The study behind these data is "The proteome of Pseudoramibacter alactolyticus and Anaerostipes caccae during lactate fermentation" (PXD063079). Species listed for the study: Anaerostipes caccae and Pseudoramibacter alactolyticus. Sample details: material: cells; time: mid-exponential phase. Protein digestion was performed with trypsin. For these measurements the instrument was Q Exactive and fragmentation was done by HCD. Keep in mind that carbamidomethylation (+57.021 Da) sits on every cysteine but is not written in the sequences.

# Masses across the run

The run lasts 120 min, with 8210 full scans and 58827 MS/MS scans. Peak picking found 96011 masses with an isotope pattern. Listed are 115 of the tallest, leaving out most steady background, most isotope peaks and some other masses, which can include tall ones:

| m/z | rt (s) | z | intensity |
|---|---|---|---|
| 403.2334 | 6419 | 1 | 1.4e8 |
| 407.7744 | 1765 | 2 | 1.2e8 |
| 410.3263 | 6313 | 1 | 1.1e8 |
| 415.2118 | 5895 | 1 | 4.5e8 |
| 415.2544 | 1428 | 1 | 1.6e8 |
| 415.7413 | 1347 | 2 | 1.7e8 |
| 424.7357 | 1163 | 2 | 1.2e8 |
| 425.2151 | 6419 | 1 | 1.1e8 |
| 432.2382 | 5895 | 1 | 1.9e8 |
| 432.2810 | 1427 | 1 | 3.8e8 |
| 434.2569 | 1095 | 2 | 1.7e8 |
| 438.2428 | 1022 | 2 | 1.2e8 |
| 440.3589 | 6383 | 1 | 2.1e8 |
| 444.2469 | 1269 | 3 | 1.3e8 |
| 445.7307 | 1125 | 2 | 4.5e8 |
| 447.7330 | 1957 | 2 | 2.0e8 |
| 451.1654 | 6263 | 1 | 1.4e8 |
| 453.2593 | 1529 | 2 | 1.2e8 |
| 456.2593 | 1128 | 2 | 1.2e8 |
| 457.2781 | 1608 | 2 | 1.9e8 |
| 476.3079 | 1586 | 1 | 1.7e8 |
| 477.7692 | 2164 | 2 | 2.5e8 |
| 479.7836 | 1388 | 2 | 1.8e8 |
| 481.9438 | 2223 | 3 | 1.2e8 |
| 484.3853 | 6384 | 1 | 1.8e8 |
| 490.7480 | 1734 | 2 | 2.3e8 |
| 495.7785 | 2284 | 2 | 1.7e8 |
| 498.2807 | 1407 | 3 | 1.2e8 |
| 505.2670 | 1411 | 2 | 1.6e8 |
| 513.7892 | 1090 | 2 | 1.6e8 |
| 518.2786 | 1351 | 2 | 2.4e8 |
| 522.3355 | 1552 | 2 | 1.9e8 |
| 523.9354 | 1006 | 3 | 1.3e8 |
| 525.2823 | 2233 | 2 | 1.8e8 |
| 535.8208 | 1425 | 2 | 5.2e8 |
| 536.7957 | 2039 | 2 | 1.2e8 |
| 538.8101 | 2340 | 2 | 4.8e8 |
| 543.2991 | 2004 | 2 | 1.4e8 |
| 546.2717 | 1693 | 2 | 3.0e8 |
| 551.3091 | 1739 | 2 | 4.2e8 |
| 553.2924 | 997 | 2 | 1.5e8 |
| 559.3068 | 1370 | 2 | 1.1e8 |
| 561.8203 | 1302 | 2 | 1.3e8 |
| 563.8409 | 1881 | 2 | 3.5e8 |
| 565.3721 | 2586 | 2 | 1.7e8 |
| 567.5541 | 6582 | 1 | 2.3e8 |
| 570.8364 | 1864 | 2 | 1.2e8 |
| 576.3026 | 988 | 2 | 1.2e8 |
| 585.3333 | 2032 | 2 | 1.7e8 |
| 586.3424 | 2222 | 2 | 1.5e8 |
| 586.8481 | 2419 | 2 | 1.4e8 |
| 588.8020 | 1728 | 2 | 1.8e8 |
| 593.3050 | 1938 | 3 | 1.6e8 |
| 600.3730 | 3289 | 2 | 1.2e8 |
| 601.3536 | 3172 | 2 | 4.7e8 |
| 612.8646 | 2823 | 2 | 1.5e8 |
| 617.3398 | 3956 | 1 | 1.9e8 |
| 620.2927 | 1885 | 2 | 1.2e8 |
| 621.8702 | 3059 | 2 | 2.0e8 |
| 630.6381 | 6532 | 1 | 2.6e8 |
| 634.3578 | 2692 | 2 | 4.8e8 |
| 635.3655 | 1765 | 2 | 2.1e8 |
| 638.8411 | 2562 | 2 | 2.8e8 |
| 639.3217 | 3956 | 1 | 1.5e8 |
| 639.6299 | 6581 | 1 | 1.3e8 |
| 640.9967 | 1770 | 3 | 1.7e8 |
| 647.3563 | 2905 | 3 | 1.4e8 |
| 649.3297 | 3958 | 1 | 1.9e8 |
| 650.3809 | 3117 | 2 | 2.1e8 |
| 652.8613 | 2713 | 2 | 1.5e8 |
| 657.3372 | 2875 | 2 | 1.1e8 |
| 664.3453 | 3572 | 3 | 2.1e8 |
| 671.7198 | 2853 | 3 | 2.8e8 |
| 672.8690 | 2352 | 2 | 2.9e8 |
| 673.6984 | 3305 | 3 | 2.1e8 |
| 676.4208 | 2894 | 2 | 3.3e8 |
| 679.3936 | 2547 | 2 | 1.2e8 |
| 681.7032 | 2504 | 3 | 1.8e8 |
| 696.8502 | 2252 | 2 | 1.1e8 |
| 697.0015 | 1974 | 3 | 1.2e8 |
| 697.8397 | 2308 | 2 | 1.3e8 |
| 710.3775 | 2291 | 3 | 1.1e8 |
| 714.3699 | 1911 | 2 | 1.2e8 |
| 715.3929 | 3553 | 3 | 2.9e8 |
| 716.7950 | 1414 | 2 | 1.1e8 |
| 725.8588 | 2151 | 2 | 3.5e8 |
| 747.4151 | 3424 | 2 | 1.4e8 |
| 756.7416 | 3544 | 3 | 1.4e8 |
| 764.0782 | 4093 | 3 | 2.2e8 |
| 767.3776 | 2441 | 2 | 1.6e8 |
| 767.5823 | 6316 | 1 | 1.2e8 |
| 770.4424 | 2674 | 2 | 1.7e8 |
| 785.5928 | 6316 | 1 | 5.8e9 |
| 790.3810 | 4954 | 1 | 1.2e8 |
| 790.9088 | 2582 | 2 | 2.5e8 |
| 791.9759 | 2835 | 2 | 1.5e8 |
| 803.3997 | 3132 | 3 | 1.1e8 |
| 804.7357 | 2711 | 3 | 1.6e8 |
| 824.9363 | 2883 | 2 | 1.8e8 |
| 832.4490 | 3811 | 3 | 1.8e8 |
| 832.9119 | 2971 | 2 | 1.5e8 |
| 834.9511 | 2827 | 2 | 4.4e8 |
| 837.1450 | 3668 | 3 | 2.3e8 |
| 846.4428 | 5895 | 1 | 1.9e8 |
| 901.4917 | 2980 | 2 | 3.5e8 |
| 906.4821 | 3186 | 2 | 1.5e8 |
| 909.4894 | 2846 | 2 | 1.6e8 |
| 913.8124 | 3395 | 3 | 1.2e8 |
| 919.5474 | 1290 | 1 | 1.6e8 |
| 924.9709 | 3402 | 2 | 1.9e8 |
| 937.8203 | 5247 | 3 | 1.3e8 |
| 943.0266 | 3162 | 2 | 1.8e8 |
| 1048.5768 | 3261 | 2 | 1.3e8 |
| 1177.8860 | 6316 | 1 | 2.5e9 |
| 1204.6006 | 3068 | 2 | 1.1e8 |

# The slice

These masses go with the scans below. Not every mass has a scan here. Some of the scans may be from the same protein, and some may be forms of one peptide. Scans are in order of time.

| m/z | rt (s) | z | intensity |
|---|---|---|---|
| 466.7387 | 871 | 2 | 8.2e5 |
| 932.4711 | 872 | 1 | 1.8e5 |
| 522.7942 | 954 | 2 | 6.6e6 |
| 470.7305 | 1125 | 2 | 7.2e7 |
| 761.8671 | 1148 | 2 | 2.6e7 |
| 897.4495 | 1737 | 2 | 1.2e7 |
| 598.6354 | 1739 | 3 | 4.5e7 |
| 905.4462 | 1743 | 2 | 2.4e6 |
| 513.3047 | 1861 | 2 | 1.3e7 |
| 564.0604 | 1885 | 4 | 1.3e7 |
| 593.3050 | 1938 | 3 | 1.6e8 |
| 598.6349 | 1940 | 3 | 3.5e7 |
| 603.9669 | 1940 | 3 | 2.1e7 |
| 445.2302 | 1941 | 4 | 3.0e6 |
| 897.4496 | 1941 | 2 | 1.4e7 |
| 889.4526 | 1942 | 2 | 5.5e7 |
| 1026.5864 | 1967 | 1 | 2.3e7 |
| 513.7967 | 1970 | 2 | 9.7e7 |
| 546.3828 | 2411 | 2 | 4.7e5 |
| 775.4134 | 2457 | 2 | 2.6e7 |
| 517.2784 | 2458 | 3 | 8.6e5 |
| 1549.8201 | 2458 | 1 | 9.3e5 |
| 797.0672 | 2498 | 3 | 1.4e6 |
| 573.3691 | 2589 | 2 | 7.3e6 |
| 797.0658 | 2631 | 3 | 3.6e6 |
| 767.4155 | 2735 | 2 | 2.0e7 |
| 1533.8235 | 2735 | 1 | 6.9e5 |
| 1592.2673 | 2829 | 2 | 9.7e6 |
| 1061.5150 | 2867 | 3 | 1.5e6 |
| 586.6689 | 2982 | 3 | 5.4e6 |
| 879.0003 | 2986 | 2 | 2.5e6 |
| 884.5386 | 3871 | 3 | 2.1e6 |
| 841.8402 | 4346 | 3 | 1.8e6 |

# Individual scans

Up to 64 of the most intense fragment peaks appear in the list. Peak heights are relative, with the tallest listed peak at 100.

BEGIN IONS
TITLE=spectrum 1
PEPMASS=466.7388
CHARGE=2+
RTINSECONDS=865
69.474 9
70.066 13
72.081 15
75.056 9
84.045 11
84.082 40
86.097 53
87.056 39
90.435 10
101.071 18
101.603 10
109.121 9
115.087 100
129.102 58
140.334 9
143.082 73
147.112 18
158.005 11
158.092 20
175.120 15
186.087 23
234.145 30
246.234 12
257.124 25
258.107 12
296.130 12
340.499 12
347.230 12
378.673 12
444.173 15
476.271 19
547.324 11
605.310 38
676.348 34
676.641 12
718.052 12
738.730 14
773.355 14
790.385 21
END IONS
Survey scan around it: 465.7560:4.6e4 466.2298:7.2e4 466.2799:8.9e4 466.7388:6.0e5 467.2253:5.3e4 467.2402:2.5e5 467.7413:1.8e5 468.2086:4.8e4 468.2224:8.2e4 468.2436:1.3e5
Peak labels:
147.112,y1+ +K
234.145,y2+ +S
347.230,y3+ +I
476.271,y4+ +E
605.310,y5+ +E
676.348,y6+ +A
790.385,y7+ +N
143.082,b2+ +AA
257.124,b3+ +N
129.102,y1-H2O+
773.355,y7-NH3+
115.087,a2+
158.092,internal AN-CO
186.087,internal AN
444.173,internal NAEE
84.045,E-H2O immonium
84.082,K-NH3 immonium
86.097,L/I immonium
87.056,N immonium
Peptide call: AANAEEISK, secure
From: Glycolate oxidase, subunit GlcD (ANACAC_01353, B0MCR1, Anaerostipes caccae)

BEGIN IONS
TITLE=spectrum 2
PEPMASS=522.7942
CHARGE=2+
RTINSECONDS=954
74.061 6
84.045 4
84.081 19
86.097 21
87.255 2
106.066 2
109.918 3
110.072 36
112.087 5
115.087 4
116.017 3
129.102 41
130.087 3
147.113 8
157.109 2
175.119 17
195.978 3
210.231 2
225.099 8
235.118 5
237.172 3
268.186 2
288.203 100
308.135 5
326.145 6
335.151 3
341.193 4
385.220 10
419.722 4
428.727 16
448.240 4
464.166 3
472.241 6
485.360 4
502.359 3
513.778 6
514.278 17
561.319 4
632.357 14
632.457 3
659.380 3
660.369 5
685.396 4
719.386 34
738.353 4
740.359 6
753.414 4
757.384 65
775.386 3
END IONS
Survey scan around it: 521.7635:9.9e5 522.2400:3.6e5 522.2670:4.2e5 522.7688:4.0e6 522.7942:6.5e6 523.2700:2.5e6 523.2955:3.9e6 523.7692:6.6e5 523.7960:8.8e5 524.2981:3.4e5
Peak labels:
175.119,y1+ +R
288.203,y2+ +L
660.369,y5+ +EKD
385.220,b3+ +RLD
757.384,b6+ +EKD
157.109,y1-H2O+
740.359,b6-NH3+
514.278,parent-NH3++
84.045,E-H2O immonium
84.081,K-NH3 immonium
86.097,L/I immonium
112.087,R-NH3 immonium
Peptide call: RLDEKDLR, probable
From: Glycolate oxidase, subunit GlcD (ANACAC_01353, B0MCR1, Anaerostipes caccae)
Looks chimeric with: TSHSAIICR [z=2] - b3+ 326.145, y2+ 335.151, y4+ 561.319, y5+ 632.357, y6+ 719.386

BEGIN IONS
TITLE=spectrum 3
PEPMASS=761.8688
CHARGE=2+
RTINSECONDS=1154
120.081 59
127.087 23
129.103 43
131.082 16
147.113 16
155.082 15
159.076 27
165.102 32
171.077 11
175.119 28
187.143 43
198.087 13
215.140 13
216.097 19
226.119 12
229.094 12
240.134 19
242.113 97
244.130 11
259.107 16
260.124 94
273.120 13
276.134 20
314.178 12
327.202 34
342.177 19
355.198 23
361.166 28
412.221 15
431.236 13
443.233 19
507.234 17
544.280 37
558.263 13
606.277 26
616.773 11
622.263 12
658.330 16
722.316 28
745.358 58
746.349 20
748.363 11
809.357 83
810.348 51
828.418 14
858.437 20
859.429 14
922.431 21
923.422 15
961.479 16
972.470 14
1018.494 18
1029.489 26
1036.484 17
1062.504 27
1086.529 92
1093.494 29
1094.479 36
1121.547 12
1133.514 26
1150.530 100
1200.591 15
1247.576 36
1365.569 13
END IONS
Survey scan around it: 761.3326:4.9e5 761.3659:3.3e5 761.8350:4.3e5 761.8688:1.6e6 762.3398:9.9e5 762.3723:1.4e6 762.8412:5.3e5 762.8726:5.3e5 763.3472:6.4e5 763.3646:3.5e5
Peak labels:
175.119,y1+ +R
507.234,y5+
809.357,y8+ +STN
1036.484,y10+ +NI
1150.530,y12+ +GG
159.076,b2+ +SA
260.124,b3+ +T
361.166,y3-H2O+
443.233,y5-CH4SO+
658.330,y7-CH4SO+
745.358,y8-CH4SO+
858.437,y9-CH4SO+
1086.529,y12-CH4SO+
242.113,b3-H2O+
355.198,b4-H2O+
412.221,b5-H2O+
131.082,a2+
229.094,internal GGN
342.177,internal IGGN
Peptide call: SATIGGNISTNAGGM[+15.9949]R, secure
From: Glycolate oxidase, subunit GlcD (ANACAC_01353, B0MCR1, Anaerostipes caccae)

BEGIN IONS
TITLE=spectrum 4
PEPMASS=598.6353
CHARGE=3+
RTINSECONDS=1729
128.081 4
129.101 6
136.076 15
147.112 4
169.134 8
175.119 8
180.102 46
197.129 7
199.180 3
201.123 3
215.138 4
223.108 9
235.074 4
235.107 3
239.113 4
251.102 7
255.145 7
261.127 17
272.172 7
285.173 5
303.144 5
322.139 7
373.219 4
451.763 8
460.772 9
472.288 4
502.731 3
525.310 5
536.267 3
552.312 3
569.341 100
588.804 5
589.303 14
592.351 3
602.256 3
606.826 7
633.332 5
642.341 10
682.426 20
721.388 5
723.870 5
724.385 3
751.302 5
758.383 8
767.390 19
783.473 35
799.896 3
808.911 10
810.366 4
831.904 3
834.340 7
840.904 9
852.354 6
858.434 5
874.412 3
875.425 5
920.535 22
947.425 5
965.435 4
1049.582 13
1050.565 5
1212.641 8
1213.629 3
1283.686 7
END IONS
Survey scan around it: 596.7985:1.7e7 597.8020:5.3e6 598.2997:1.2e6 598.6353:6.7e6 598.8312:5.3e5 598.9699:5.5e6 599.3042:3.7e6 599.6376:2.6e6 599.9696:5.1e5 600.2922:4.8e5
Peak labels:
175.119,y1+ +R
272.172,y2+ +P
373.219,y3+ +T
472.288,y4+ +V
569.341,y5+ +P
285.173,y5++
682.426,y6+ +I
783.473,y7+ +T
920.535,y8+ +H
460.772,y8++
1049.582,y9+ +E
1212.641,y10+ +Y
606.826,y10++
1283.686,y11+ +A
642.341,y11++
723.870,y12++ +Y
767.390,y13++ +S
840.904,y14++ +M[+15.9949]
261.127,b2+ +IM[+15.9949]
255.145,y2-NH3+
552.312,y5-NH3+
451.763,y8-H2O++
633.332,y11-H2O++
758.383,y13-H2O++
808.911,y14-CH4SO++
831.904,y14-H2O++
197.129,b2-CH4SO+
810.366,b7-CH4SO+
947.425,b8-CH4SO+
201.123,internal VT
215.138,internal TI
223.108,internal SY-CO
235.074,internal M[+15.9949]S
235.107,internal YA
239.113,internal HT
251.102,internal SY
322.139,internal SYA
136.076,Y immonium
Peptide call: IM[+15.9949]SYAYEHTIPVTPR, secure
From: Glycolate oxidase, subunit GlcD (ANACAC_01353, B0MCR1, Anaerostipes caccae)

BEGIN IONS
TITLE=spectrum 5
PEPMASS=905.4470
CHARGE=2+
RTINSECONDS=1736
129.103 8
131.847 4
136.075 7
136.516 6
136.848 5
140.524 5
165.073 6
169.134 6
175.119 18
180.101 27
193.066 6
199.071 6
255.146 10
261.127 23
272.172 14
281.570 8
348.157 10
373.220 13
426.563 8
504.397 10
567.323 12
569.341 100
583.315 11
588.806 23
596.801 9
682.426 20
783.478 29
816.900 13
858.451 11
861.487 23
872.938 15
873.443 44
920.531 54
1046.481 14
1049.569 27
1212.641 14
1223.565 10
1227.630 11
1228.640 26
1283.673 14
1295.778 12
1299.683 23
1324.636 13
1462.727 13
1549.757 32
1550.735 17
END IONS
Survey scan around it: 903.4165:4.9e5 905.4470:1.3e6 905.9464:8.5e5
Peak labels: no assignments
Peptide call: no confident match

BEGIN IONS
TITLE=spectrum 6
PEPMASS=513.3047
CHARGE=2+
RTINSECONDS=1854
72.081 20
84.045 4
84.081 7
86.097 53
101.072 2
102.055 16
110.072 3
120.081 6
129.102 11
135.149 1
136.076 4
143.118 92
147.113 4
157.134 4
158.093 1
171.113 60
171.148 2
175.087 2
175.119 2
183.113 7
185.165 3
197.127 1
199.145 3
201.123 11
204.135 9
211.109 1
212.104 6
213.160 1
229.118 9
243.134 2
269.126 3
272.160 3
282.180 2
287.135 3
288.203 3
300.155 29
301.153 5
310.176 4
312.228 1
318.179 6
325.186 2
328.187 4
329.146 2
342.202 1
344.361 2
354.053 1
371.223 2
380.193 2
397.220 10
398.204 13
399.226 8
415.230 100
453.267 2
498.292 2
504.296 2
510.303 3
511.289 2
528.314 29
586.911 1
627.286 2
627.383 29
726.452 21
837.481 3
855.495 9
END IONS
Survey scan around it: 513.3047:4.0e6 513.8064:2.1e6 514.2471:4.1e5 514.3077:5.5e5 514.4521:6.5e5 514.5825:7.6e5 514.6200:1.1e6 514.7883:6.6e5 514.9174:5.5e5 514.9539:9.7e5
Peak labels:
147.113,y1+ +K
204.135,y2+ +G
318.179,y3+ +N
415.230,y4+ +P
528.314,y5+ +L
627.383,y6+ +V
726.452,y7+ +V
855.495,y8+ +E
171.113,b2+ +GL
300.155,b3+ +E
399.226,b4+ +V
498.292,b5+ +V
129.102,y1-H2O+
301.153,y3-NH3+
397.220,y4-H2O+
398.204,y4-NH3+
511.289,y5-NH3+
837.481,y8-H2O+
143.118,a2+
272.160,a3+
504.296,parent-H2O++
171.148,internal VV-CO
185.165,internal VL-CO
199.145,internal VV
201.123,internal EV-CO
211.109,internal EV-H2O
212.104,internal PN
213.160,internal VL
229.118,internal EV
243.134,internal LE
269.126,internal PNG
310.176,internal EVV-H2O
312.228,internal VVL
325.186,internal LPN
328.187,internal EVV
342.202,internal LEV
72.081,V immonium
84.045,E-H2O immonium
84.081,K-NH3 immonium
86.097,L/I immonium
102.055,E immonium
Peptide call: GLEVVLPNGK, secure
From: Glycolate oxidase, subunit GlcD (ANACAC_01353, B0MCR1, Anaerostipes caccae)

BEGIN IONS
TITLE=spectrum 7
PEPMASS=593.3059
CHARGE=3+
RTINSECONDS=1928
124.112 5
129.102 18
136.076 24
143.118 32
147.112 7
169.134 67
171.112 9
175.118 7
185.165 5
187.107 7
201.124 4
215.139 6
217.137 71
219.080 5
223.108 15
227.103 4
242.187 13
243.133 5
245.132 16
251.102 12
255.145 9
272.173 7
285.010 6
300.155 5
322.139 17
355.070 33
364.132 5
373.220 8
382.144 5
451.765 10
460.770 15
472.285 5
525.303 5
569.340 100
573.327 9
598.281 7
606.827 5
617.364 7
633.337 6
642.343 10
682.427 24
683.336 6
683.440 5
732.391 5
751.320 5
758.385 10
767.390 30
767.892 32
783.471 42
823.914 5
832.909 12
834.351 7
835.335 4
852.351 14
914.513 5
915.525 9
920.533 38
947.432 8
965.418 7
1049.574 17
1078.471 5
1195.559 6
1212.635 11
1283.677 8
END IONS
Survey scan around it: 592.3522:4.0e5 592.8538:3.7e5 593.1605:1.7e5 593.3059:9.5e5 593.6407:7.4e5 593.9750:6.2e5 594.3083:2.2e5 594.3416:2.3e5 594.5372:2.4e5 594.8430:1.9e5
Compared with scan 4, this peptide measures about 15.99 Da lighter. Shared peaks include that scan's y8+, y8++, y9+, y10+, y10++, y11+, y11++ and y13++. Shifted by that mass, divided by the ion's charge: that scan's b2+ to 245.132, y14++ to 832.909.
Peak labels:
175.118,y1+ +R
272.173,y2+ +P
373.220,y3+ +T
472.285,y4+ +V
569.340,y5+ +P
682.427,y6+ +I
783.471,y7+ +T
920.533,y8+ +H
460.770,y8++
1049.574,y9+ +E
1212.635,y10+ +Y
606.827,y10++
1283.677,y11+ +A
642.343,y11++
767.390,y13++ +SY
832.909,y14++ +M
245.132,b2+ +IM
255.145,y2-NH3+
451.765,y8-H2O++
633.337,y11-H2O++
758.385,y13-H2O++
823.914,y14-H2O++
1078.471,b9-H2O+
217.137,a2+
201.124,internal VT
215.139,internal TI
219.080,internal MS
223.108,internal SY-CO
251.102,internal SY
322.139,internal SYA
364.132,internal MSY-H2O
382.144,internal MSY
136.076,Y immonium
767.892,y13++ M+1
Peptide call: IMSYAYEHTIPVTPR, secure
From: Glycolate oxidase, subunit GlcD (ANACAC_01353, B0MCR1, Anaerostipes caccae)

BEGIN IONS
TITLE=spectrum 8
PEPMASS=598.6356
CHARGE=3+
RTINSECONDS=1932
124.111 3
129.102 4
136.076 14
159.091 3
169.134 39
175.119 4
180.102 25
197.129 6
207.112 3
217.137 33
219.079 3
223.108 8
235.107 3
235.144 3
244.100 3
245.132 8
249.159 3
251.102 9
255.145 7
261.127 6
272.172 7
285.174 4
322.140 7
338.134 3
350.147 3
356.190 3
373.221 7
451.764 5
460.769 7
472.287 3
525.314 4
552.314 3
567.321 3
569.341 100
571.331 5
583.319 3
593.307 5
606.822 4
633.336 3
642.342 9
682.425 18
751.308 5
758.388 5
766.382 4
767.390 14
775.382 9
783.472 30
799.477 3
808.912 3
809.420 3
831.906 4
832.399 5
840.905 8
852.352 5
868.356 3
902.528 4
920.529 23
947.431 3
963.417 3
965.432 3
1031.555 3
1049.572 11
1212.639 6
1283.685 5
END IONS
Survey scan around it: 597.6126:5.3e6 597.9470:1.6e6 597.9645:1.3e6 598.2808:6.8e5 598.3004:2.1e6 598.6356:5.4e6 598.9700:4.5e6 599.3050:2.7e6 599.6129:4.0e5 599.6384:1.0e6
The same precursor as scan 4, but 3 min later. Recurring here: scan 4's y8++, y9+, y10+, y10++, y11+, y11++, y13++ and y14++.
Peak labels:
175.119,y1+ +R
272.172,y2+ +P
373.221,y3+ +T
472.287,y4+ +V
569.341,y5+ +P
285.174,y5++
682.425,y6+ +I
783.472,y7+ +T
920.529,y8+ +H
460.769,y8++
1049.572,y9+ +E
1212.639,y10+ +Y
606.822,y10++
1283.685,y11+ +A
642.342,y11++
767.390,y13++ +SY
840.905,y14++ +M[+15.9949]
261.127,b2+ +IM[+15.9949]
255.145,y2-NH3+
356.190,y3-NH3+
552.314,y5-NH3+
902.528,y8-H2O+
451.764,y8-H2O++
1031.555,y9-H2O+
633.336,y11-H2O++
758.388,y13-H2O++
808.912,y14-CH4SO++
831.906,y14-H2O++
832.399,y14-NH3++
197.129,b2-CH4SO+
947.431,b8-CH4SO+
207.112,internal YA-CO
223.108,internal SY-CO
235.107,internal YA
251.102,internal SY
322.140,internal SYA
136.076,Y immonium
809.420,y14-CH4SO++ M+1
Peptide call: IM[+15.9949]SYAYEHTIPVTPR, secure
From: Glycolate oxidase, subunit GlcD (ANACAC_01353, B0MCR1, Anaerostipes caccae)

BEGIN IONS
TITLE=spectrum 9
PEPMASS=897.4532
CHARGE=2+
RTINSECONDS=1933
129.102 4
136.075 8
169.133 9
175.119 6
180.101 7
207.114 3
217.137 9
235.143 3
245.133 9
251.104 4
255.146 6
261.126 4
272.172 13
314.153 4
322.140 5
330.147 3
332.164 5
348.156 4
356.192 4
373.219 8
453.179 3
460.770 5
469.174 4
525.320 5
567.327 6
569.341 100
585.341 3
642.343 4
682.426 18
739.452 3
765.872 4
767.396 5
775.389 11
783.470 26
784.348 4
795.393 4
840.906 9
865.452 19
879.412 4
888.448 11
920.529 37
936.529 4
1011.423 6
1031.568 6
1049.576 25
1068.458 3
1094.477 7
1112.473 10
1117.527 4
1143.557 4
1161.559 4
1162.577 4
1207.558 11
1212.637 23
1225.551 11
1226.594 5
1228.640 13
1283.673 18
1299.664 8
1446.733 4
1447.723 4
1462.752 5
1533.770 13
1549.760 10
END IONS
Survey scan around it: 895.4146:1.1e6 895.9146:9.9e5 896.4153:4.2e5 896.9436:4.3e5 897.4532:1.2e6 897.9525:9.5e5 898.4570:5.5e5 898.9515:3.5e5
The same neutral mass as scan 8, at another charge and at about the same time. The peaks in common include scan 8's y8+, y8++, y9+, y10+, y11+, y11++, y13++ and y14++.
Peak labels:
175.119,y1+ +R
272.172,y2+ +P
373.219,y3+ +T
569.341,y5+ +PV
682.426,y6+ +I
783.470,y7+ +T
920.529,y8+ +H
460.770,y8++
1049.576,y9+ +E
1212.637,y10+ +Y
1283.673,y11+ +A
642.343,y11++
1446.733,y12+ +Y
1533.770,y13+ +S
767.396,y13++
840.906,y14++ +M[+15.9949]
261.126,b2+ +IM[+15.9949]
348.156,b3+ +S
1011.423,b8+
1112.473,b9+ +T
1225.551,b10+ +I
255.146,y2-NH3+
356.192,y3-NH3+
1031.568,y9-H2O+
330.147,b3-H2O+
1161.559,b10-CH4SO+
865.452,parent-CH4SO++
888.448,parent-H2O++
251.104,internal SY
322.140,internal SYA
469.174,internal M[+15.9949]SYA
136.075,Y immonium
Peptide call: IM[+15.9949]SYAYEHTIPVTPR, secure
From: Glycolate oxidase, subunit GlcD (ANACAC_01353, B0MCR1, Anaerostipes caccae)

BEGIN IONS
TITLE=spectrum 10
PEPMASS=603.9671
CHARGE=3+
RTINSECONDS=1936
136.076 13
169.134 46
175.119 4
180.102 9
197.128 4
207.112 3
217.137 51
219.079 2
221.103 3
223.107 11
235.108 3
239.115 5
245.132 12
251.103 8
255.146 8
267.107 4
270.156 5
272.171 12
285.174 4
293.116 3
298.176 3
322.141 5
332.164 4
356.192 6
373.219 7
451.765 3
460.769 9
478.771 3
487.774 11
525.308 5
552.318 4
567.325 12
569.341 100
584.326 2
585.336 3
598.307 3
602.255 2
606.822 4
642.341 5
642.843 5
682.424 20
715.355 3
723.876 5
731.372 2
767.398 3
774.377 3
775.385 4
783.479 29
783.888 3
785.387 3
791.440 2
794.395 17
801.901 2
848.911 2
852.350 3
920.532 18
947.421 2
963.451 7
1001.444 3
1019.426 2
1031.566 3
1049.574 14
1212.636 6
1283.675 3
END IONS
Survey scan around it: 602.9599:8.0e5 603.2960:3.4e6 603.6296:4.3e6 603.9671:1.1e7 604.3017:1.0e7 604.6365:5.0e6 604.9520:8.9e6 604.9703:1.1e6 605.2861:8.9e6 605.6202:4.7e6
Peak labels: no assignments
Peptide call: not identified

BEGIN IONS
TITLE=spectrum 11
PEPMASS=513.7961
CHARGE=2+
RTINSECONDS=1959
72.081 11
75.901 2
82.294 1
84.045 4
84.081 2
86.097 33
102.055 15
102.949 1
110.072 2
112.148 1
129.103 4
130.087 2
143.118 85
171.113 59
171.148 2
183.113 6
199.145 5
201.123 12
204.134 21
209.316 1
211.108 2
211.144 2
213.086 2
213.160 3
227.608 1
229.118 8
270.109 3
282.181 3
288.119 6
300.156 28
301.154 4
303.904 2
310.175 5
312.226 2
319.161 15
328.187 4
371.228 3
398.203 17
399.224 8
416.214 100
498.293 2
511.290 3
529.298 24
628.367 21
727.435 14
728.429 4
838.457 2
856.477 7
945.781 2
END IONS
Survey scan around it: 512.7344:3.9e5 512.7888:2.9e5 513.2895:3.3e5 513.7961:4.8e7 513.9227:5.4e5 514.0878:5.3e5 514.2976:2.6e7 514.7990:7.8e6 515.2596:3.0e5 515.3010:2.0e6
Compared with scan 6, this peptide measures about 0.98 Da heavier. Recurring here: that scan's b2+, b3+, b4+, b5+ and y2+. Moved by the same mass: scan 6's y3+ to 319.161, y4+ to 416.214, y5+ to 529.298, y6+ to 628.367, y7+ to 727.435.
Peak labels:
204.134,y2+ +GK
319.161,y3+ +N[+0.9840]
416.214,y4+ +P
529.298,y5+ +L
628.367,y6+ +V
727.435,y7+ +V
856.477,y8+ +E
171.113,b2+ +GL
300.156,b3+ +E
399.224,b4+ +V
498.293,b5+ +V
129.103,y1-H2O+
130.087,y1-NH3+
398.203,y4-H2O+
143.118,a2+
371.228,a4+
171.148,internal VV-CO
199.145,internal VV
201.123,internal EV-CO
211.108,internal EV-H2O
211.144,internal LP
213.086,internal PN[+0.9840]
213.160,internal VL
229.118,internal EV
270.109,internal PN[+0.9840]G
310.175,internal EVV-H2O
312.226,internal VVL
328.187,internal EVV
72.081,V immonium
84.045,E-H2O immonium
84.081,K-NH3 immonium
86.097,L/I immonium
102.055,E immonium
Peptide call: GLEVVLPN[+0.9840]GK, secure
From: Glycolate oxidase, subunit GlcD (ANACAC_01353, B0MCR1, Anaerostipes caccae)

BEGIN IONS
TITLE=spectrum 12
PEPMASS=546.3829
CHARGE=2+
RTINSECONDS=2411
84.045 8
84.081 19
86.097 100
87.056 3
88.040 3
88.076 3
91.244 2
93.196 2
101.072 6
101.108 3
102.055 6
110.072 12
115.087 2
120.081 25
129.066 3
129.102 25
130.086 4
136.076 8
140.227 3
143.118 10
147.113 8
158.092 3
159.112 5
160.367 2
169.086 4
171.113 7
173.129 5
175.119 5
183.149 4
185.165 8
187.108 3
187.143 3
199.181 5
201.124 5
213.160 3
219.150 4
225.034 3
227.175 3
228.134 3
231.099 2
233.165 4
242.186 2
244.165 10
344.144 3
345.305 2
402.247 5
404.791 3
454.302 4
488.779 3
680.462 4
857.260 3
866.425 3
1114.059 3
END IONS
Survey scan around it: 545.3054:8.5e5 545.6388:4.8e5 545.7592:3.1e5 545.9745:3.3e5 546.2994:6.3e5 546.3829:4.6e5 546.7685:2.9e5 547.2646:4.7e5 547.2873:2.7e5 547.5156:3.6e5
Peak labels:
147.113,y1+ +K
244.165,y2+ +P
454.302,y4+ +PL
404.791,y7++ +KLL
171.113,b2+ +AV
129.102,y1-H2O+
130.086,y1-NH3+
143.118,a2+
84.081,K-NH3 immonium
86.097,L/I immonium
101.108,K immonium
Peptide call: AVLKLLPLPK, probable
From: Glycolate oxidase, subunit GlcD (ANACAC_01353, B0MCR1, Anaerostipes caccae)

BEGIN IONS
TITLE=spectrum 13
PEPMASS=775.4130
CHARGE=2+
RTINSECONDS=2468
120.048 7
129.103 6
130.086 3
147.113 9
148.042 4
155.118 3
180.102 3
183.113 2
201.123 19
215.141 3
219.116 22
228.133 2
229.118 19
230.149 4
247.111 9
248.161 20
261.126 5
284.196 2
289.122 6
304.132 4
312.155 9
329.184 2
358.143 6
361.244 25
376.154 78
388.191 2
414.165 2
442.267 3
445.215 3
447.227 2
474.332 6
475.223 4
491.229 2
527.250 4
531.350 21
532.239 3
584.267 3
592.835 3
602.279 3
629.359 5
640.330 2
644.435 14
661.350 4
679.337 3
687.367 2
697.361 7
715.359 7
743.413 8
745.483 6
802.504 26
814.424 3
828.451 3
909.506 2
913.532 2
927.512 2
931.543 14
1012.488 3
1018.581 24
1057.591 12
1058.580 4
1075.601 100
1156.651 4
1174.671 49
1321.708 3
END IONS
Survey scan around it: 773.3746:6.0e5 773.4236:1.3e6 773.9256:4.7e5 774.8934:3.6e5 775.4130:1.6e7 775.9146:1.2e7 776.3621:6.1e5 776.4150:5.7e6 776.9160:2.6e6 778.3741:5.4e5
Peak labels:
147.113,y1+ +K
248.161,y2+ +T
361.244,y3+ +I
474.332,y4+ +I
531.350,y5+ +G
644.435,y6+ +L
745.483,y7+ +T
802.504,y8+ +G
931.543,y9+ +E
1018.581,y10+ +S
1075.601,y11+ +G
1174.671,y12+ +V
1321.708,y13+ +M[+15.9949]
661.350,y13++
229.118,b2+ +DL
376.154,b3+ +M[+15.9949]
475.223,b4+ +V
532.239,b5+ +G
129.103,y1-H2O+
130.086,y1-NH3+
230.149,y2-H2O+
913.532,y9-H2O+
1057.591,y11-H2O+
1058.580,y11-NH3+
1156.651,y12-H2O+
629.359,y13-CH4SO++
312.155,b3-CH4SO+
358.143,b3-H2O+
201.123,a2+
447.227,a4+
743.413,parent-CH4SO++
215.141,internal TL
219.116,internal M[+15.9949]V-CO
247.111,internal M[+15.9949]V
261.126,internal LM[+15.9949]
284.196,internal LGI
304.132,internal M[+15.9949]VG
329.184,internal GTLG
Peptide call: DLM[+15.9949]VGSEGTLGIITK, secure
From: Glycolate oxidase, subunit GlcD (ANACAC_01353, B0MCR1, Anaerostipes caccae)

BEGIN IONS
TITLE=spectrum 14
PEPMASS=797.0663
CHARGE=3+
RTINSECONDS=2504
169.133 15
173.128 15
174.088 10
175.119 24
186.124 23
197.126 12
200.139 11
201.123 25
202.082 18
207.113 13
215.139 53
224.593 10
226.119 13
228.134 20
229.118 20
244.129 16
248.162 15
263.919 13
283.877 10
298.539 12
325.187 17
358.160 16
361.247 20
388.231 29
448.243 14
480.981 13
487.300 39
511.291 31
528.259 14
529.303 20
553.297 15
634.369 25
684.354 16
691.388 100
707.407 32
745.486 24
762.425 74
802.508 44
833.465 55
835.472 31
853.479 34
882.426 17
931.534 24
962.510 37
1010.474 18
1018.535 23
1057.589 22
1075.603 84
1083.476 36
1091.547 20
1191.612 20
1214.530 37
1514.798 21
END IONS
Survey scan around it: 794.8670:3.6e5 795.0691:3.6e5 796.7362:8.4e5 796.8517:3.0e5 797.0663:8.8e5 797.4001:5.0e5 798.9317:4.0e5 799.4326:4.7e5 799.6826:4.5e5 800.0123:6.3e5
Peak labels:
248.162,y2+ +TK
361.247,y3+ +I
745.486,y7+
802.508,y8+ +G
931.534,y9+ +E
1075.603,y11+ +GS
202.082,b2+ +NS
1083.476,b10+
1214.530,b11+ +M
1057.589,y11-H2O+
529.303,y11-H2O++
174.088,a2+
226.119,internal VGS-H2O
244.129,internal VGS
Peptide call: NSSGYAM[+15.9949]KDLMVGSEGTLGIITK via the M+1 peak, probable
From: Glycolate oxidase, subunit GlcD (ANACAC_01353, B0MCR1, Anaerostipes caccae)

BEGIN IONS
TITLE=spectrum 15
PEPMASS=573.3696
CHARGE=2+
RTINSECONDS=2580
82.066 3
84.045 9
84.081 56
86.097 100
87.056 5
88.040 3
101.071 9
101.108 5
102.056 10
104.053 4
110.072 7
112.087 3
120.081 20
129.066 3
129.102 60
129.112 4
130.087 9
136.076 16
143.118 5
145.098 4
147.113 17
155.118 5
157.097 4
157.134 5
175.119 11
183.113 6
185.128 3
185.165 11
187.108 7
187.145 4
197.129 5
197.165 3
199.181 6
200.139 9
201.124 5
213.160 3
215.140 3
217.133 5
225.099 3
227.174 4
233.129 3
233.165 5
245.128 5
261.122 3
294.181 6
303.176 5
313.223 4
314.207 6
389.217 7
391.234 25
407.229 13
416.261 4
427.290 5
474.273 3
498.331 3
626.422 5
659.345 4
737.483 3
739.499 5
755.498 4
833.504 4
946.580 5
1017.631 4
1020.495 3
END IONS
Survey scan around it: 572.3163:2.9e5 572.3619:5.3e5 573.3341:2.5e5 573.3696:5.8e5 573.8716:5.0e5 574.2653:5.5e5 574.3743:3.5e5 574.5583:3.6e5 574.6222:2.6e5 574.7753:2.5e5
Peak labels:
147.113,y1+ +K
294.181,y2+ +F
407.229,y3+ +P[+15.9949]
833.504,y7+
1017.631,y9+ +AI
200.139,b2+ +KA
313.223,b3+ +I
626.422,b6+ +SLL
739.499,b7+ +I
129.102,y1-H2O+
130.087,y1-NH3+
389.217,y3-H2O+
183.113,b2-NH3+
101.108,a1+
314.207,internal ISL
427.290,internal ISLL
84.081,K-NH3 immonium
86.097,L/I immonium
120.081,F immonium
Peptide call: KAISLLIP[+15.9949]FK, favoured
From: Glycolate oxidase, subunit GlcD (ANACAC_01353, B0MCR1, Anaerostipes caccae), if the peptide is right

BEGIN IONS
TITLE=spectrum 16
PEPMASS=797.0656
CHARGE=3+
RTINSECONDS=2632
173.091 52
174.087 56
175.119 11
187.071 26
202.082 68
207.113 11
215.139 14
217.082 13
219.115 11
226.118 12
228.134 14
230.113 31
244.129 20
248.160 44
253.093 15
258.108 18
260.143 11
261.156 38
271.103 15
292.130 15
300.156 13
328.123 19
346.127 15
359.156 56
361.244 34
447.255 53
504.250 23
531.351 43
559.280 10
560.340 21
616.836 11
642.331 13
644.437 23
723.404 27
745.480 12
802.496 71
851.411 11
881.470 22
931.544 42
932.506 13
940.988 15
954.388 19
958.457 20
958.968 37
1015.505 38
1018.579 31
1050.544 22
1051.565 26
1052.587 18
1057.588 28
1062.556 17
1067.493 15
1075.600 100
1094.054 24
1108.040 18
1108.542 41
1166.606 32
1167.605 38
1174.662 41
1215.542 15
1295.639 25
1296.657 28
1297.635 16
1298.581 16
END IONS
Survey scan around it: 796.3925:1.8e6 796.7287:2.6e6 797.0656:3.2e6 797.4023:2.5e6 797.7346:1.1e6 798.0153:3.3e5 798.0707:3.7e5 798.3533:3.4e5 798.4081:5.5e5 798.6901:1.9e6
Peak labels:
248.160,y2+ +TK
361.244,y3+ +I
531.351,y5+ +GI
644.437,y6+ +L
745.480,y7+ +T
802.496,y8+ +G
931.544,y9+ +E
1018.579,y10+ +S
1075.600,y11+ +G
1174.662,y12+ +V
1050.544,y20++
1094.054,y21++ +S
202.082,b2+ +NS
954.388,b9+
1067.493,b10+ +L
1057.588,y11-H2O+
271.103,b3-H2O+
328.123,b4-H2O+
174.087,a2+
187.071,internal EG
215.139,internal TL
217.082,internal SE
244.129,internal KD
260.143,internal MK
292.130,internal GYA
504.250,internal KDLM[+15.9949]
Peptide call: NSSGYAMKDLM[+15.9949]VGSEGTLGIITK via the M+1 peak, probable
From: Glycolate oxidase, subunit GlcD (ANACAC_01353, B0MCR1, Anaerostipes caccae)

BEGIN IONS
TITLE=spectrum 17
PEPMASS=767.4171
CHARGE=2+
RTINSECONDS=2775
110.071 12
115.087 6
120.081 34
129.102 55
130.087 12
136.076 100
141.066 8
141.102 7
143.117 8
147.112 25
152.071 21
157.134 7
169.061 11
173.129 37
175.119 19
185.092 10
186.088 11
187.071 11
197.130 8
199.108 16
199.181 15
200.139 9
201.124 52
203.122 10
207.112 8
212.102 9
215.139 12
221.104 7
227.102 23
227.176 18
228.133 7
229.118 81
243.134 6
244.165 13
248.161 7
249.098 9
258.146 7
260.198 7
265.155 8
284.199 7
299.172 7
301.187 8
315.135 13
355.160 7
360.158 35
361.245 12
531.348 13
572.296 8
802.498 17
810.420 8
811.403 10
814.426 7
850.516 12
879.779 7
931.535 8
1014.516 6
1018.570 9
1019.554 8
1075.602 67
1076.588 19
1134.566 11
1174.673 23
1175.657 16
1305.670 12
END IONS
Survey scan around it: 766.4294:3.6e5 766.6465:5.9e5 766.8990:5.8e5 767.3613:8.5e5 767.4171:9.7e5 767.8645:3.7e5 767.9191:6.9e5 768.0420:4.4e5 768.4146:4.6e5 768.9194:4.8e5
Against scan 13, the neutral mass is about 15.99 Da lighter. The peaks in common include that scan's y2+, y3+, y5+, y8+, y9+, y10+, y11+ and y12+. Moved by the same mass: that scan's b3+ to 360.158.
Peak labels:
147.112,y1+ +K
248.161,y2+ +T
361.245,y3+ +I
531.348,y5+ +GI
802.498,y8+ +GTL
931.535,y9+ +E
1018.570,y10+ +S
1075.602,y11+ +G
1174.673,y12+ +V
229.118,b2+ +DL
360.158,b3+ +M
129.102,y1-H2O+
130.087,y1-NH3+
201.124,a2+
284.199,internal LGI
Peptide call: DLMVGSEGTLGIITK, secure
From: Glycolate oxidase, subunit GlcD (ANACAC_01353, B0MCR1, Anaerostipes caccae)

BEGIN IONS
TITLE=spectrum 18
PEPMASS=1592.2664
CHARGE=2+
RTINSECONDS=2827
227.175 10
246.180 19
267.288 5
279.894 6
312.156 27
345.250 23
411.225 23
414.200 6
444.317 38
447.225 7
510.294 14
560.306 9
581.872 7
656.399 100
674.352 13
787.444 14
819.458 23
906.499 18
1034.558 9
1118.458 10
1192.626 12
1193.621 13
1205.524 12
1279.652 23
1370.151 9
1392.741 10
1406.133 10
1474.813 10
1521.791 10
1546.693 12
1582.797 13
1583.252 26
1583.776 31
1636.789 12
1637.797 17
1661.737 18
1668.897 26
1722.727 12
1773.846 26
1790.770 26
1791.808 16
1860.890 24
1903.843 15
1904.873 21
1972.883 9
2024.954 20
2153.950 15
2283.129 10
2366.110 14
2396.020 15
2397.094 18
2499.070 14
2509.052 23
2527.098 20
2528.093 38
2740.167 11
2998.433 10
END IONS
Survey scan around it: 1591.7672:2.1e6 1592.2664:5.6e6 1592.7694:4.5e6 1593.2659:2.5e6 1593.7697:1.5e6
Peak labels:
246.180,y2+ +VK
345.250,y3+ +V
444.317,y4+ +V
656.399,y6+ +PD
819.458,y7+ +Y
906.499,y8+ +S
1034.558,y9+ +Q
1192.626,y11+ +GT
1279.652,y12+ +S
1392.741,y13+ +L
1521.791,y14+ +E
1636.789,y15+ +D
1773.846,y16+ +H
1860.890,y17+ +S
227.175,b2+ +IL
560.306,b5+ +FGE
674.352,b6+ +N
787.444,b7+ +I
1546.693,b13+
1661.737,b14+ +D
1790.770,b15+ +E
1903.843,b16+ +L
2527.098,b22+
1972.883,b17-H2O+
1583.252,parent-NH3++
312.156,internal PDV
411.225,internal PDVV
414.200,internal GENI
447.225,internal LFGE
510.294,internal PDVVV
1193.621,y11+ M+1
1637.797,y15+ M+1
2528.093,b22+ M+1
Peptide call: ILFGENINEEYSHDELSGTQSYPDVVVK via the M+1 peak, secure
From: Glycolate oxidase, subunit GlcD (ANACAC_01353, B0MCR1, Anaerostipes caccae)

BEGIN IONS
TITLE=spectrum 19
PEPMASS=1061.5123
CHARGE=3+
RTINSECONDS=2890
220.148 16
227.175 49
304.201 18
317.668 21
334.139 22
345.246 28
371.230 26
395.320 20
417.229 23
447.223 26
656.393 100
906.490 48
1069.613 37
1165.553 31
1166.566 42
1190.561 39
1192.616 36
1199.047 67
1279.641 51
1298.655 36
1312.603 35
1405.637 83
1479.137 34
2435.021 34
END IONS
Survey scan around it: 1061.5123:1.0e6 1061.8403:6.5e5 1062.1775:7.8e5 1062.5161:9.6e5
Peak labels:
345.246,y3+ +VVK
656.393,y6+ +PDV
906.490,y8+ +SY
1192.616,y11+ +GTQ
1279.641,y12+ +S
227.175,b2+ +IL
1312.603,b23++
334.139,internal FGE
447.223,internal LFGE
Peptide call: ILFGENINEEYSHDELSGTQSYPDVVVK, probable
From: Glycolate oxidase, subunit GlcD (ANACAC_01353, B0MCR1, Anaerostipes caccae)

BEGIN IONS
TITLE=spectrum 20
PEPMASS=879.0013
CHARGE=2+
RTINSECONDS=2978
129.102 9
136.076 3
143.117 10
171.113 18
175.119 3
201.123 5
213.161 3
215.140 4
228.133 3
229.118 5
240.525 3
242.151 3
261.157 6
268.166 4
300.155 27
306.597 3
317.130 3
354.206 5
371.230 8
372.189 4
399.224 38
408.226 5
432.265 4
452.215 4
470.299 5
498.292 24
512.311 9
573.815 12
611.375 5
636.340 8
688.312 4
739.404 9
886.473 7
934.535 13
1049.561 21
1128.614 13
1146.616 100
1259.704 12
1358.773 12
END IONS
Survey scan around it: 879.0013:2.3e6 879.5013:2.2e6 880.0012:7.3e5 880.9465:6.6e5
Relative to scan 11, this peptide measures about 730.41 Da heavier. The peaks in common include scan 11's b2+, b3+, b4+ and b5+. Shifted by that mass: that scan's y2+ to 934.535 (y9+ here), y3+ to 1049.561 (y10+ here), y4+ to 1146.616 (y11+ here), y5+ to 1259.704 (y12+ here), y6+ to 1358.773 (y13+ here).
Peak labels:
261.157,y3+ +GGK
408.226,y4+ +F
636.340,y6+ +VE
934.535,y9+ +GKI
1049.561,y10+ +N[+0.9840]
1146.616,y11+ +P
573.815,y11++
1259.704,y12+ +L
1358.773,y13+ +V
171.113,b2+ +GL
300.155,b3+ +E
399.224,b4+ +V
498.292,b5+ +V
611.375,b6+ +L
129.102,y1-H2O+
1128.614,y11-H2O+
143.117,a2+
371.230,a4+
470.299,a5+
201.123,internal EV-CO
213.161,internal VL
229.118,internal EV
Peptide call: GLEVVLPN[+0.9840]GKIVEFGGK, secure
From: Glycolate oxidase, subunit GlcD (ANACAC_01353, B0MCR1, Anaerostipes caccae)

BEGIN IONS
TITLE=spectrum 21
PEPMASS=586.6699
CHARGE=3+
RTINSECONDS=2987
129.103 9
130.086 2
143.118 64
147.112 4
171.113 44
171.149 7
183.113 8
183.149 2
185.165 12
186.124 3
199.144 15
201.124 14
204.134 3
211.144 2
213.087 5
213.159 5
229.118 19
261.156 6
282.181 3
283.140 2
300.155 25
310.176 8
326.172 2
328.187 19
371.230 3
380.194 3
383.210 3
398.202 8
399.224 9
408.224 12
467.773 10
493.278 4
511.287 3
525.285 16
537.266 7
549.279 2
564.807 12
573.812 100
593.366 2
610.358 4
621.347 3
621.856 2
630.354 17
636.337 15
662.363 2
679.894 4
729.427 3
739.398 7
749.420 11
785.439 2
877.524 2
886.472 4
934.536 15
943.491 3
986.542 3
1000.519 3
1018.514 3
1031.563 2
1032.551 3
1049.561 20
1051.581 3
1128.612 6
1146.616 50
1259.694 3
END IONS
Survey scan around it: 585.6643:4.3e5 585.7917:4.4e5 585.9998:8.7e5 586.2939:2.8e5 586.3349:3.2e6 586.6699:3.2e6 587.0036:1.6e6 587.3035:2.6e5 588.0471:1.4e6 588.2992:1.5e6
Peak labels:
147.112,y1+ +K
204.134,y2+ +G
261.156,y3+ +G
408.224,y4+ +F
537.266,y5+ +E
636.337,y6+ +V
749.420,y7+ +I
934.536,y9+ +GK
467.773,y9++
1049.561,y10+ +N[+0.9840]
525.285,y10++
1146.616,y11+ +P
573.812,y11++
1259.694,y12+ +L
630.354,y12++
679.894,y13++ +V
729.427,y14++ +V
171.113,b2+ +GL
300.155,b3+ +E
399.224,b4+ +V
129.103,y1-H2O+
130.086,y1-NH3+
186.124,y2-H2O+
1128.612,y11-H2O+
564.807,y11-H2O++
621.347,y12-H2O++
593.366,b6-H2O+
143.118,a2+
371.230,a4+
171.149,internal VV-CO
183.149,internal LP-CO
185.165,internal VL-CO
199.144,internal VV
201.124,internal EV-CO
211.144,internal LP
213.087,internal PN[+0.9840]
213.159,internal VL
229.118,internal EV
310.176,internal EVV-H2O
326.172,internal LPN[+0.9840]
328.187,internal EVV
398.202,internal PN[+0.9840]GK
511.287,internal PN[+0.9840]GKI
610.358,internal PN[+0.9840]GKIV
Peptide call: GLEVVLPN[+0.9840]GKIVEFGGK via the M+1 peak, probable
From: Glycolate oxidase, subunit GlcD (ANACAC_01353, B0MCR1, Anaerostipes caccae)

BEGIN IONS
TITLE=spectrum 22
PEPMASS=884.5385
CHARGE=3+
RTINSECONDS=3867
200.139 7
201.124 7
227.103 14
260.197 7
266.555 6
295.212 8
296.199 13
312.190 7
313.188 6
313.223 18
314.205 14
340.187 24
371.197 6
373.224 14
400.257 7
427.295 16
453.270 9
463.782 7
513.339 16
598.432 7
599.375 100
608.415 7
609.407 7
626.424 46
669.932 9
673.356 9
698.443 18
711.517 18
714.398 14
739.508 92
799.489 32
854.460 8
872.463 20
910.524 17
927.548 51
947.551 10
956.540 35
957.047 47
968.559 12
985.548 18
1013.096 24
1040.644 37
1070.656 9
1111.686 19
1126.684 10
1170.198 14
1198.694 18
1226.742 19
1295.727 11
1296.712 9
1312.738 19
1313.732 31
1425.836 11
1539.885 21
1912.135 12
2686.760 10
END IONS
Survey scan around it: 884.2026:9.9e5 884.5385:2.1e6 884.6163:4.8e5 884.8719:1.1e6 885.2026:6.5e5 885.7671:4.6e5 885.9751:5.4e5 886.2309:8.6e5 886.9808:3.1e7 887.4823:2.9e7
Peak labels:
260.197,y2+ +IK
599.375,y5+ +PEI
698.443,y6+ +V
799.489,y7+ +T
927.548,y8+ +Q
1040.644,y9+ +I
1111.686,y10+ +A
1198.694,y11+ +S
1312.738,y12+ +N
1425.836,y13+ +L
1539.885,y14+ +N
956.540,y17++ +PFK
1013.096,y18++ +I
200.139,b2+ +KA
313.223,b3+ +I
400.257,b4+ +S
513.339,b5+ +L
626.424,b6+ +L
739.508,b7+ +I
669.932,b12++
910.524,y8-NH3+
1295.727,y12-NH3+
947.551,y17-H2O++
295.212,b3-H2O+
296.199,b3-NH3+
608.415,b6-H2O+
609.407,b6-NH3+
968.559,b18-NH3++
598.432,a6+
711.517,a7+
201.124,internal IS
227.103,internal PE
313.188,internal AIQ
314.205,internal ISL
340.187,internal PEI
373.224,internal PFK
427.295,internal ISLL
453.270,internal PEII
714.398,internal PFKNLN
957.047,y17++ M+1
1313.732,y12+ M+1
Peptide call: KAISLLIPFKNLNSAIQTVPEIIK via the M+1 peak, secure
From: Glycolate oxidase, subunit GlcD (ANACAC_01353, B0MCR1, Anaerostipes caccae)

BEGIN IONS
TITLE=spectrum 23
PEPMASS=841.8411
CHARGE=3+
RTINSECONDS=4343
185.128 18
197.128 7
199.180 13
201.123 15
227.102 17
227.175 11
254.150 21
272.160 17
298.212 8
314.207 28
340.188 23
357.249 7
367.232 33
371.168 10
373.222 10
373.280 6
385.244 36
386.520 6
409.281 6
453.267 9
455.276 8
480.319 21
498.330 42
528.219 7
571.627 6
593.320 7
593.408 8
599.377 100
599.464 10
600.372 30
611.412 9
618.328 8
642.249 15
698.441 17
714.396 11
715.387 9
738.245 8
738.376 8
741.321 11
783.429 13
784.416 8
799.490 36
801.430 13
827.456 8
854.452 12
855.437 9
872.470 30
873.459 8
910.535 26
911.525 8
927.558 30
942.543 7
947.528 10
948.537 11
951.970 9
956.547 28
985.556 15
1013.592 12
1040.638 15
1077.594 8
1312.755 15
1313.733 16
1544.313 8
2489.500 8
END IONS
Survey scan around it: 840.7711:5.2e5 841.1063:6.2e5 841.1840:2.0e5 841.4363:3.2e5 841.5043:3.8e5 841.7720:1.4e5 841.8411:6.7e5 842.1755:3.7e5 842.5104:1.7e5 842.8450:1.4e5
Peak labels:
373.280,y3+ +IIK
599.377,y5+ +PE
698.441,y6+ +V
799.490,y7+ +T
927.558,y8+ +Q
1040.638,y9+ +I
1312.755,y12+ +NSA
956.547,y17++
185.128,b2+ +AI
272.160,b3+ +S
385.244,b4+ +L
498.330,b5+ +L
611.412,b6+ +I
455.276,y8-H2O++
254.150,b3-H2O+
367.232,b4-H2O+
480.319,b5-H2O+
593.408,b6-H2O+
357.249,a4+
197.128,internal VP
199.180,internal LL-CO
201.123,internal IS
227.102,internal PE
227.175,internal LL
314.207,internal ISL
340.188,internal PEI
373.222,internal PFK
453.267,internal PEII
714.396,internal PFKNLN
Peptide call: AISLLIPFKNLNSAIQTVPEIIK via the M+1 peak, secure
From: Glycolate oxidase, subunit GlcD (ANACAC_01353, B0MCR1, Anaerostipes caccae)

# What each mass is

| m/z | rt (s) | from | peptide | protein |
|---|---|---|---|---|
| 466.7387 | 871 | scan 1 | AANAEEISK | Glycolate oxidase, subunit GlcD (B0MCR1) |
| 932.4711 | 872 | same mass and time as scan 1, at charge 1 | AANAEEISK | Glycolate oxidase, subunit GlcD (B0MCR1) |
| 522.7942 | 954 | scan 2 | RLDEKDLR | Glycolate oxidase, subunit GlcD (B0MCR1) |
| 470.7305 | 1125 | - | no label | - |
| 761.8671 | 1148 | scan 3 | SATIGGNISTNAGGM[+15.9949]R | Glycolate oxidase, subunit GlcD (B0MCR1) |
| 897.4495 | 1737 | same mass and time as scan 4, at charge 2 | IM[+15.9949]SYAYEHTIPVTPR | Glycolate oxidase, subunit GlcD (B0MCR1) |
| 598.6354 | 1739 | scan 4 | IM[+15.9949]SYAYEHTIPVTPR | Glycolate oxidase, subunit GlcD (B0MCR1) |
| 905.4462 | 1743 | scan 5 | no label | - |
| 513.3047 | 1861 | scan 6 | GLEVVLPNGK | Glycolate oxidase, subunit GlcD (B0MCR1) |
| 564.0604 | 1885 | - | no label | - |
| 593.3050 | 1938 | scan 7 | IMSYAYEHTIPVTPR | Glycolate oxidase, subunit GlcD (B0MCR1) |
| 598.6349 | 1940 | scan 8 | IM[+15.9949]SYAYEHTIPVTPR | Glycolate oxidase, subunit GlcD (B0MCR1) |
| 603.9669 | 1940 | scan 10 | no label | - |
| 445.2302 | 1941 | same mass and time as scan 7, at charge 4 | IMSYAYEHTIPVTPR | Glycolate oxidase, subunit GlcD (B0MCR1) |
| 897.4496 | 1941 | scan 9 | IM[+15.9949]SYAYEHTIPVTPR | Glycolate oxidase, subunit GlcD (B0MCR1) |
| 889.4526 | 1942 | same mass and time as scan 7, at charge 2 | IMSYAYEHTIPVTPR | Glycolate oxidase, subunit GlcD (B0MCR1) |
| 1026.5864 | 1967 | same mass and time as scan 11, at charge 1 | GLEVVLPN[+0.9840]GK | Glycolate oxidase, subunit GlcD (B0MCR1) |
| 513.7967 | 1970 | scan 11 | GLEVVLPN[+0.9840]GK | Glycolate oxidase, subunit GlcD (B0MCR1) |
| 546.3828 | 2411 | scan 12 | AVLKLLPLPK | Glycolate oxidase, subunit GlcD (B0MCR1) |
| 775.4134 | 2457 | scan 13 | DLM[+15.9949]VGSEGTLGIITK | Glycolate oxidase, subunit GlcD (B0MCR1) |
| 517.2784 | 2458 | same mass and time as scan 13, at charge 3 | DLM[+15.9949]VGSEGTLGIITK | Glycolate oxidase, subunit GlcD (B0MCR1) |
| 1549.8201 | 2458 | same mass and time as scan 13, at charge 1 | DLM[+15.9949]VGSEGTLGIITK | Glycolate oxidase, subunit GlcD (B0MCR1) |
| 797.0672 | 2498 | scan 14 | NSSGYAM[+15.9949]KDLMVGSEGTLGIITK via the M+1 peak | Glycolate oxidase, subunit GlcD (B0MCR1) |
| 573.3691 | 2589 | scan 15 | KAISLLIP[+15.9949]FK (uncertain) | Glycolate oxidase, subunit GlcD (B0MCR1), if the peptide is right |
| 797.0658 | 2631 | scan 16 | NSSGYAMKDLM[+15.9949]VGSEGTLGIITK via the M+1 peak | Glycolate oxidase, subunit GlcD (B0MCR1) |
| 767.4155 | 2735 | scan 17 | DLMVGSEGTLGIITK | Glycolate oxidase, subunit GlcD (B0MCR1) |
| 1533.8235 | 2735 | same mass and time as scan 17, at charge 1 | DLMVGSEGTLGIITK | Glycolate oxidase, subunit GlcD (B0MCR1) |
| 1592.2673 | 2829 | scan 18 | ILFGENINEEYSHDELSGTQSYPDVVVK via the M+1 peak | Glycolate oxidase, subunit GlcD (B0MCR1) |
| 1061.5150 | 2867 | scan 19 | ILFGENINEEYSHDELSGTQSYPDVVVK | Glycolate oxidase, subunit GlcD (B0MCR1) |
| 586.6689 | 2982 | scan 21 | GLEVVLPN[+0.9840]GKIVEFGGK via the M+1 peak | Glycolate oxidase, subunit GlcD (B0MCR1) |
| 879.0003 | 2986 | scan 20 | GLEVVLPN[+0.9840]GKIVEFGGK | Glycolate oxidase, subunit GlcD (B0MCR1) |
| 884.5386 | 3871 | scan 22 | KAISLLIPFKNLNSAIQTVPEIIK via the M+1 peak | Glycolate oxidase, subunit GlcD (B0MCR1) |
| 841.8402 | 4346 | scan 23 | AISLLIPFKNLNSAIQTVPEIIK via the M+1 peak | Glycolate oxidase, subunit GlcD (B0MCR1) |

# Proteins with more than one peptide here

- Scans 1, 2, 3, 4, 6, 7, 8, 9, 11, 12, 13, 14, 16, 17, 18, 19, 20, 21, 22 and 23: 12 peptides of Glycolate oxidase, subunit GlcD (ANACAC_01353, B0MCR1, Anaerostipes caccae). These scans cover residues 5-12, 24-75, 142-157, 170-186 and 190-246 of its 467 residues. Scan 15 may belong here too.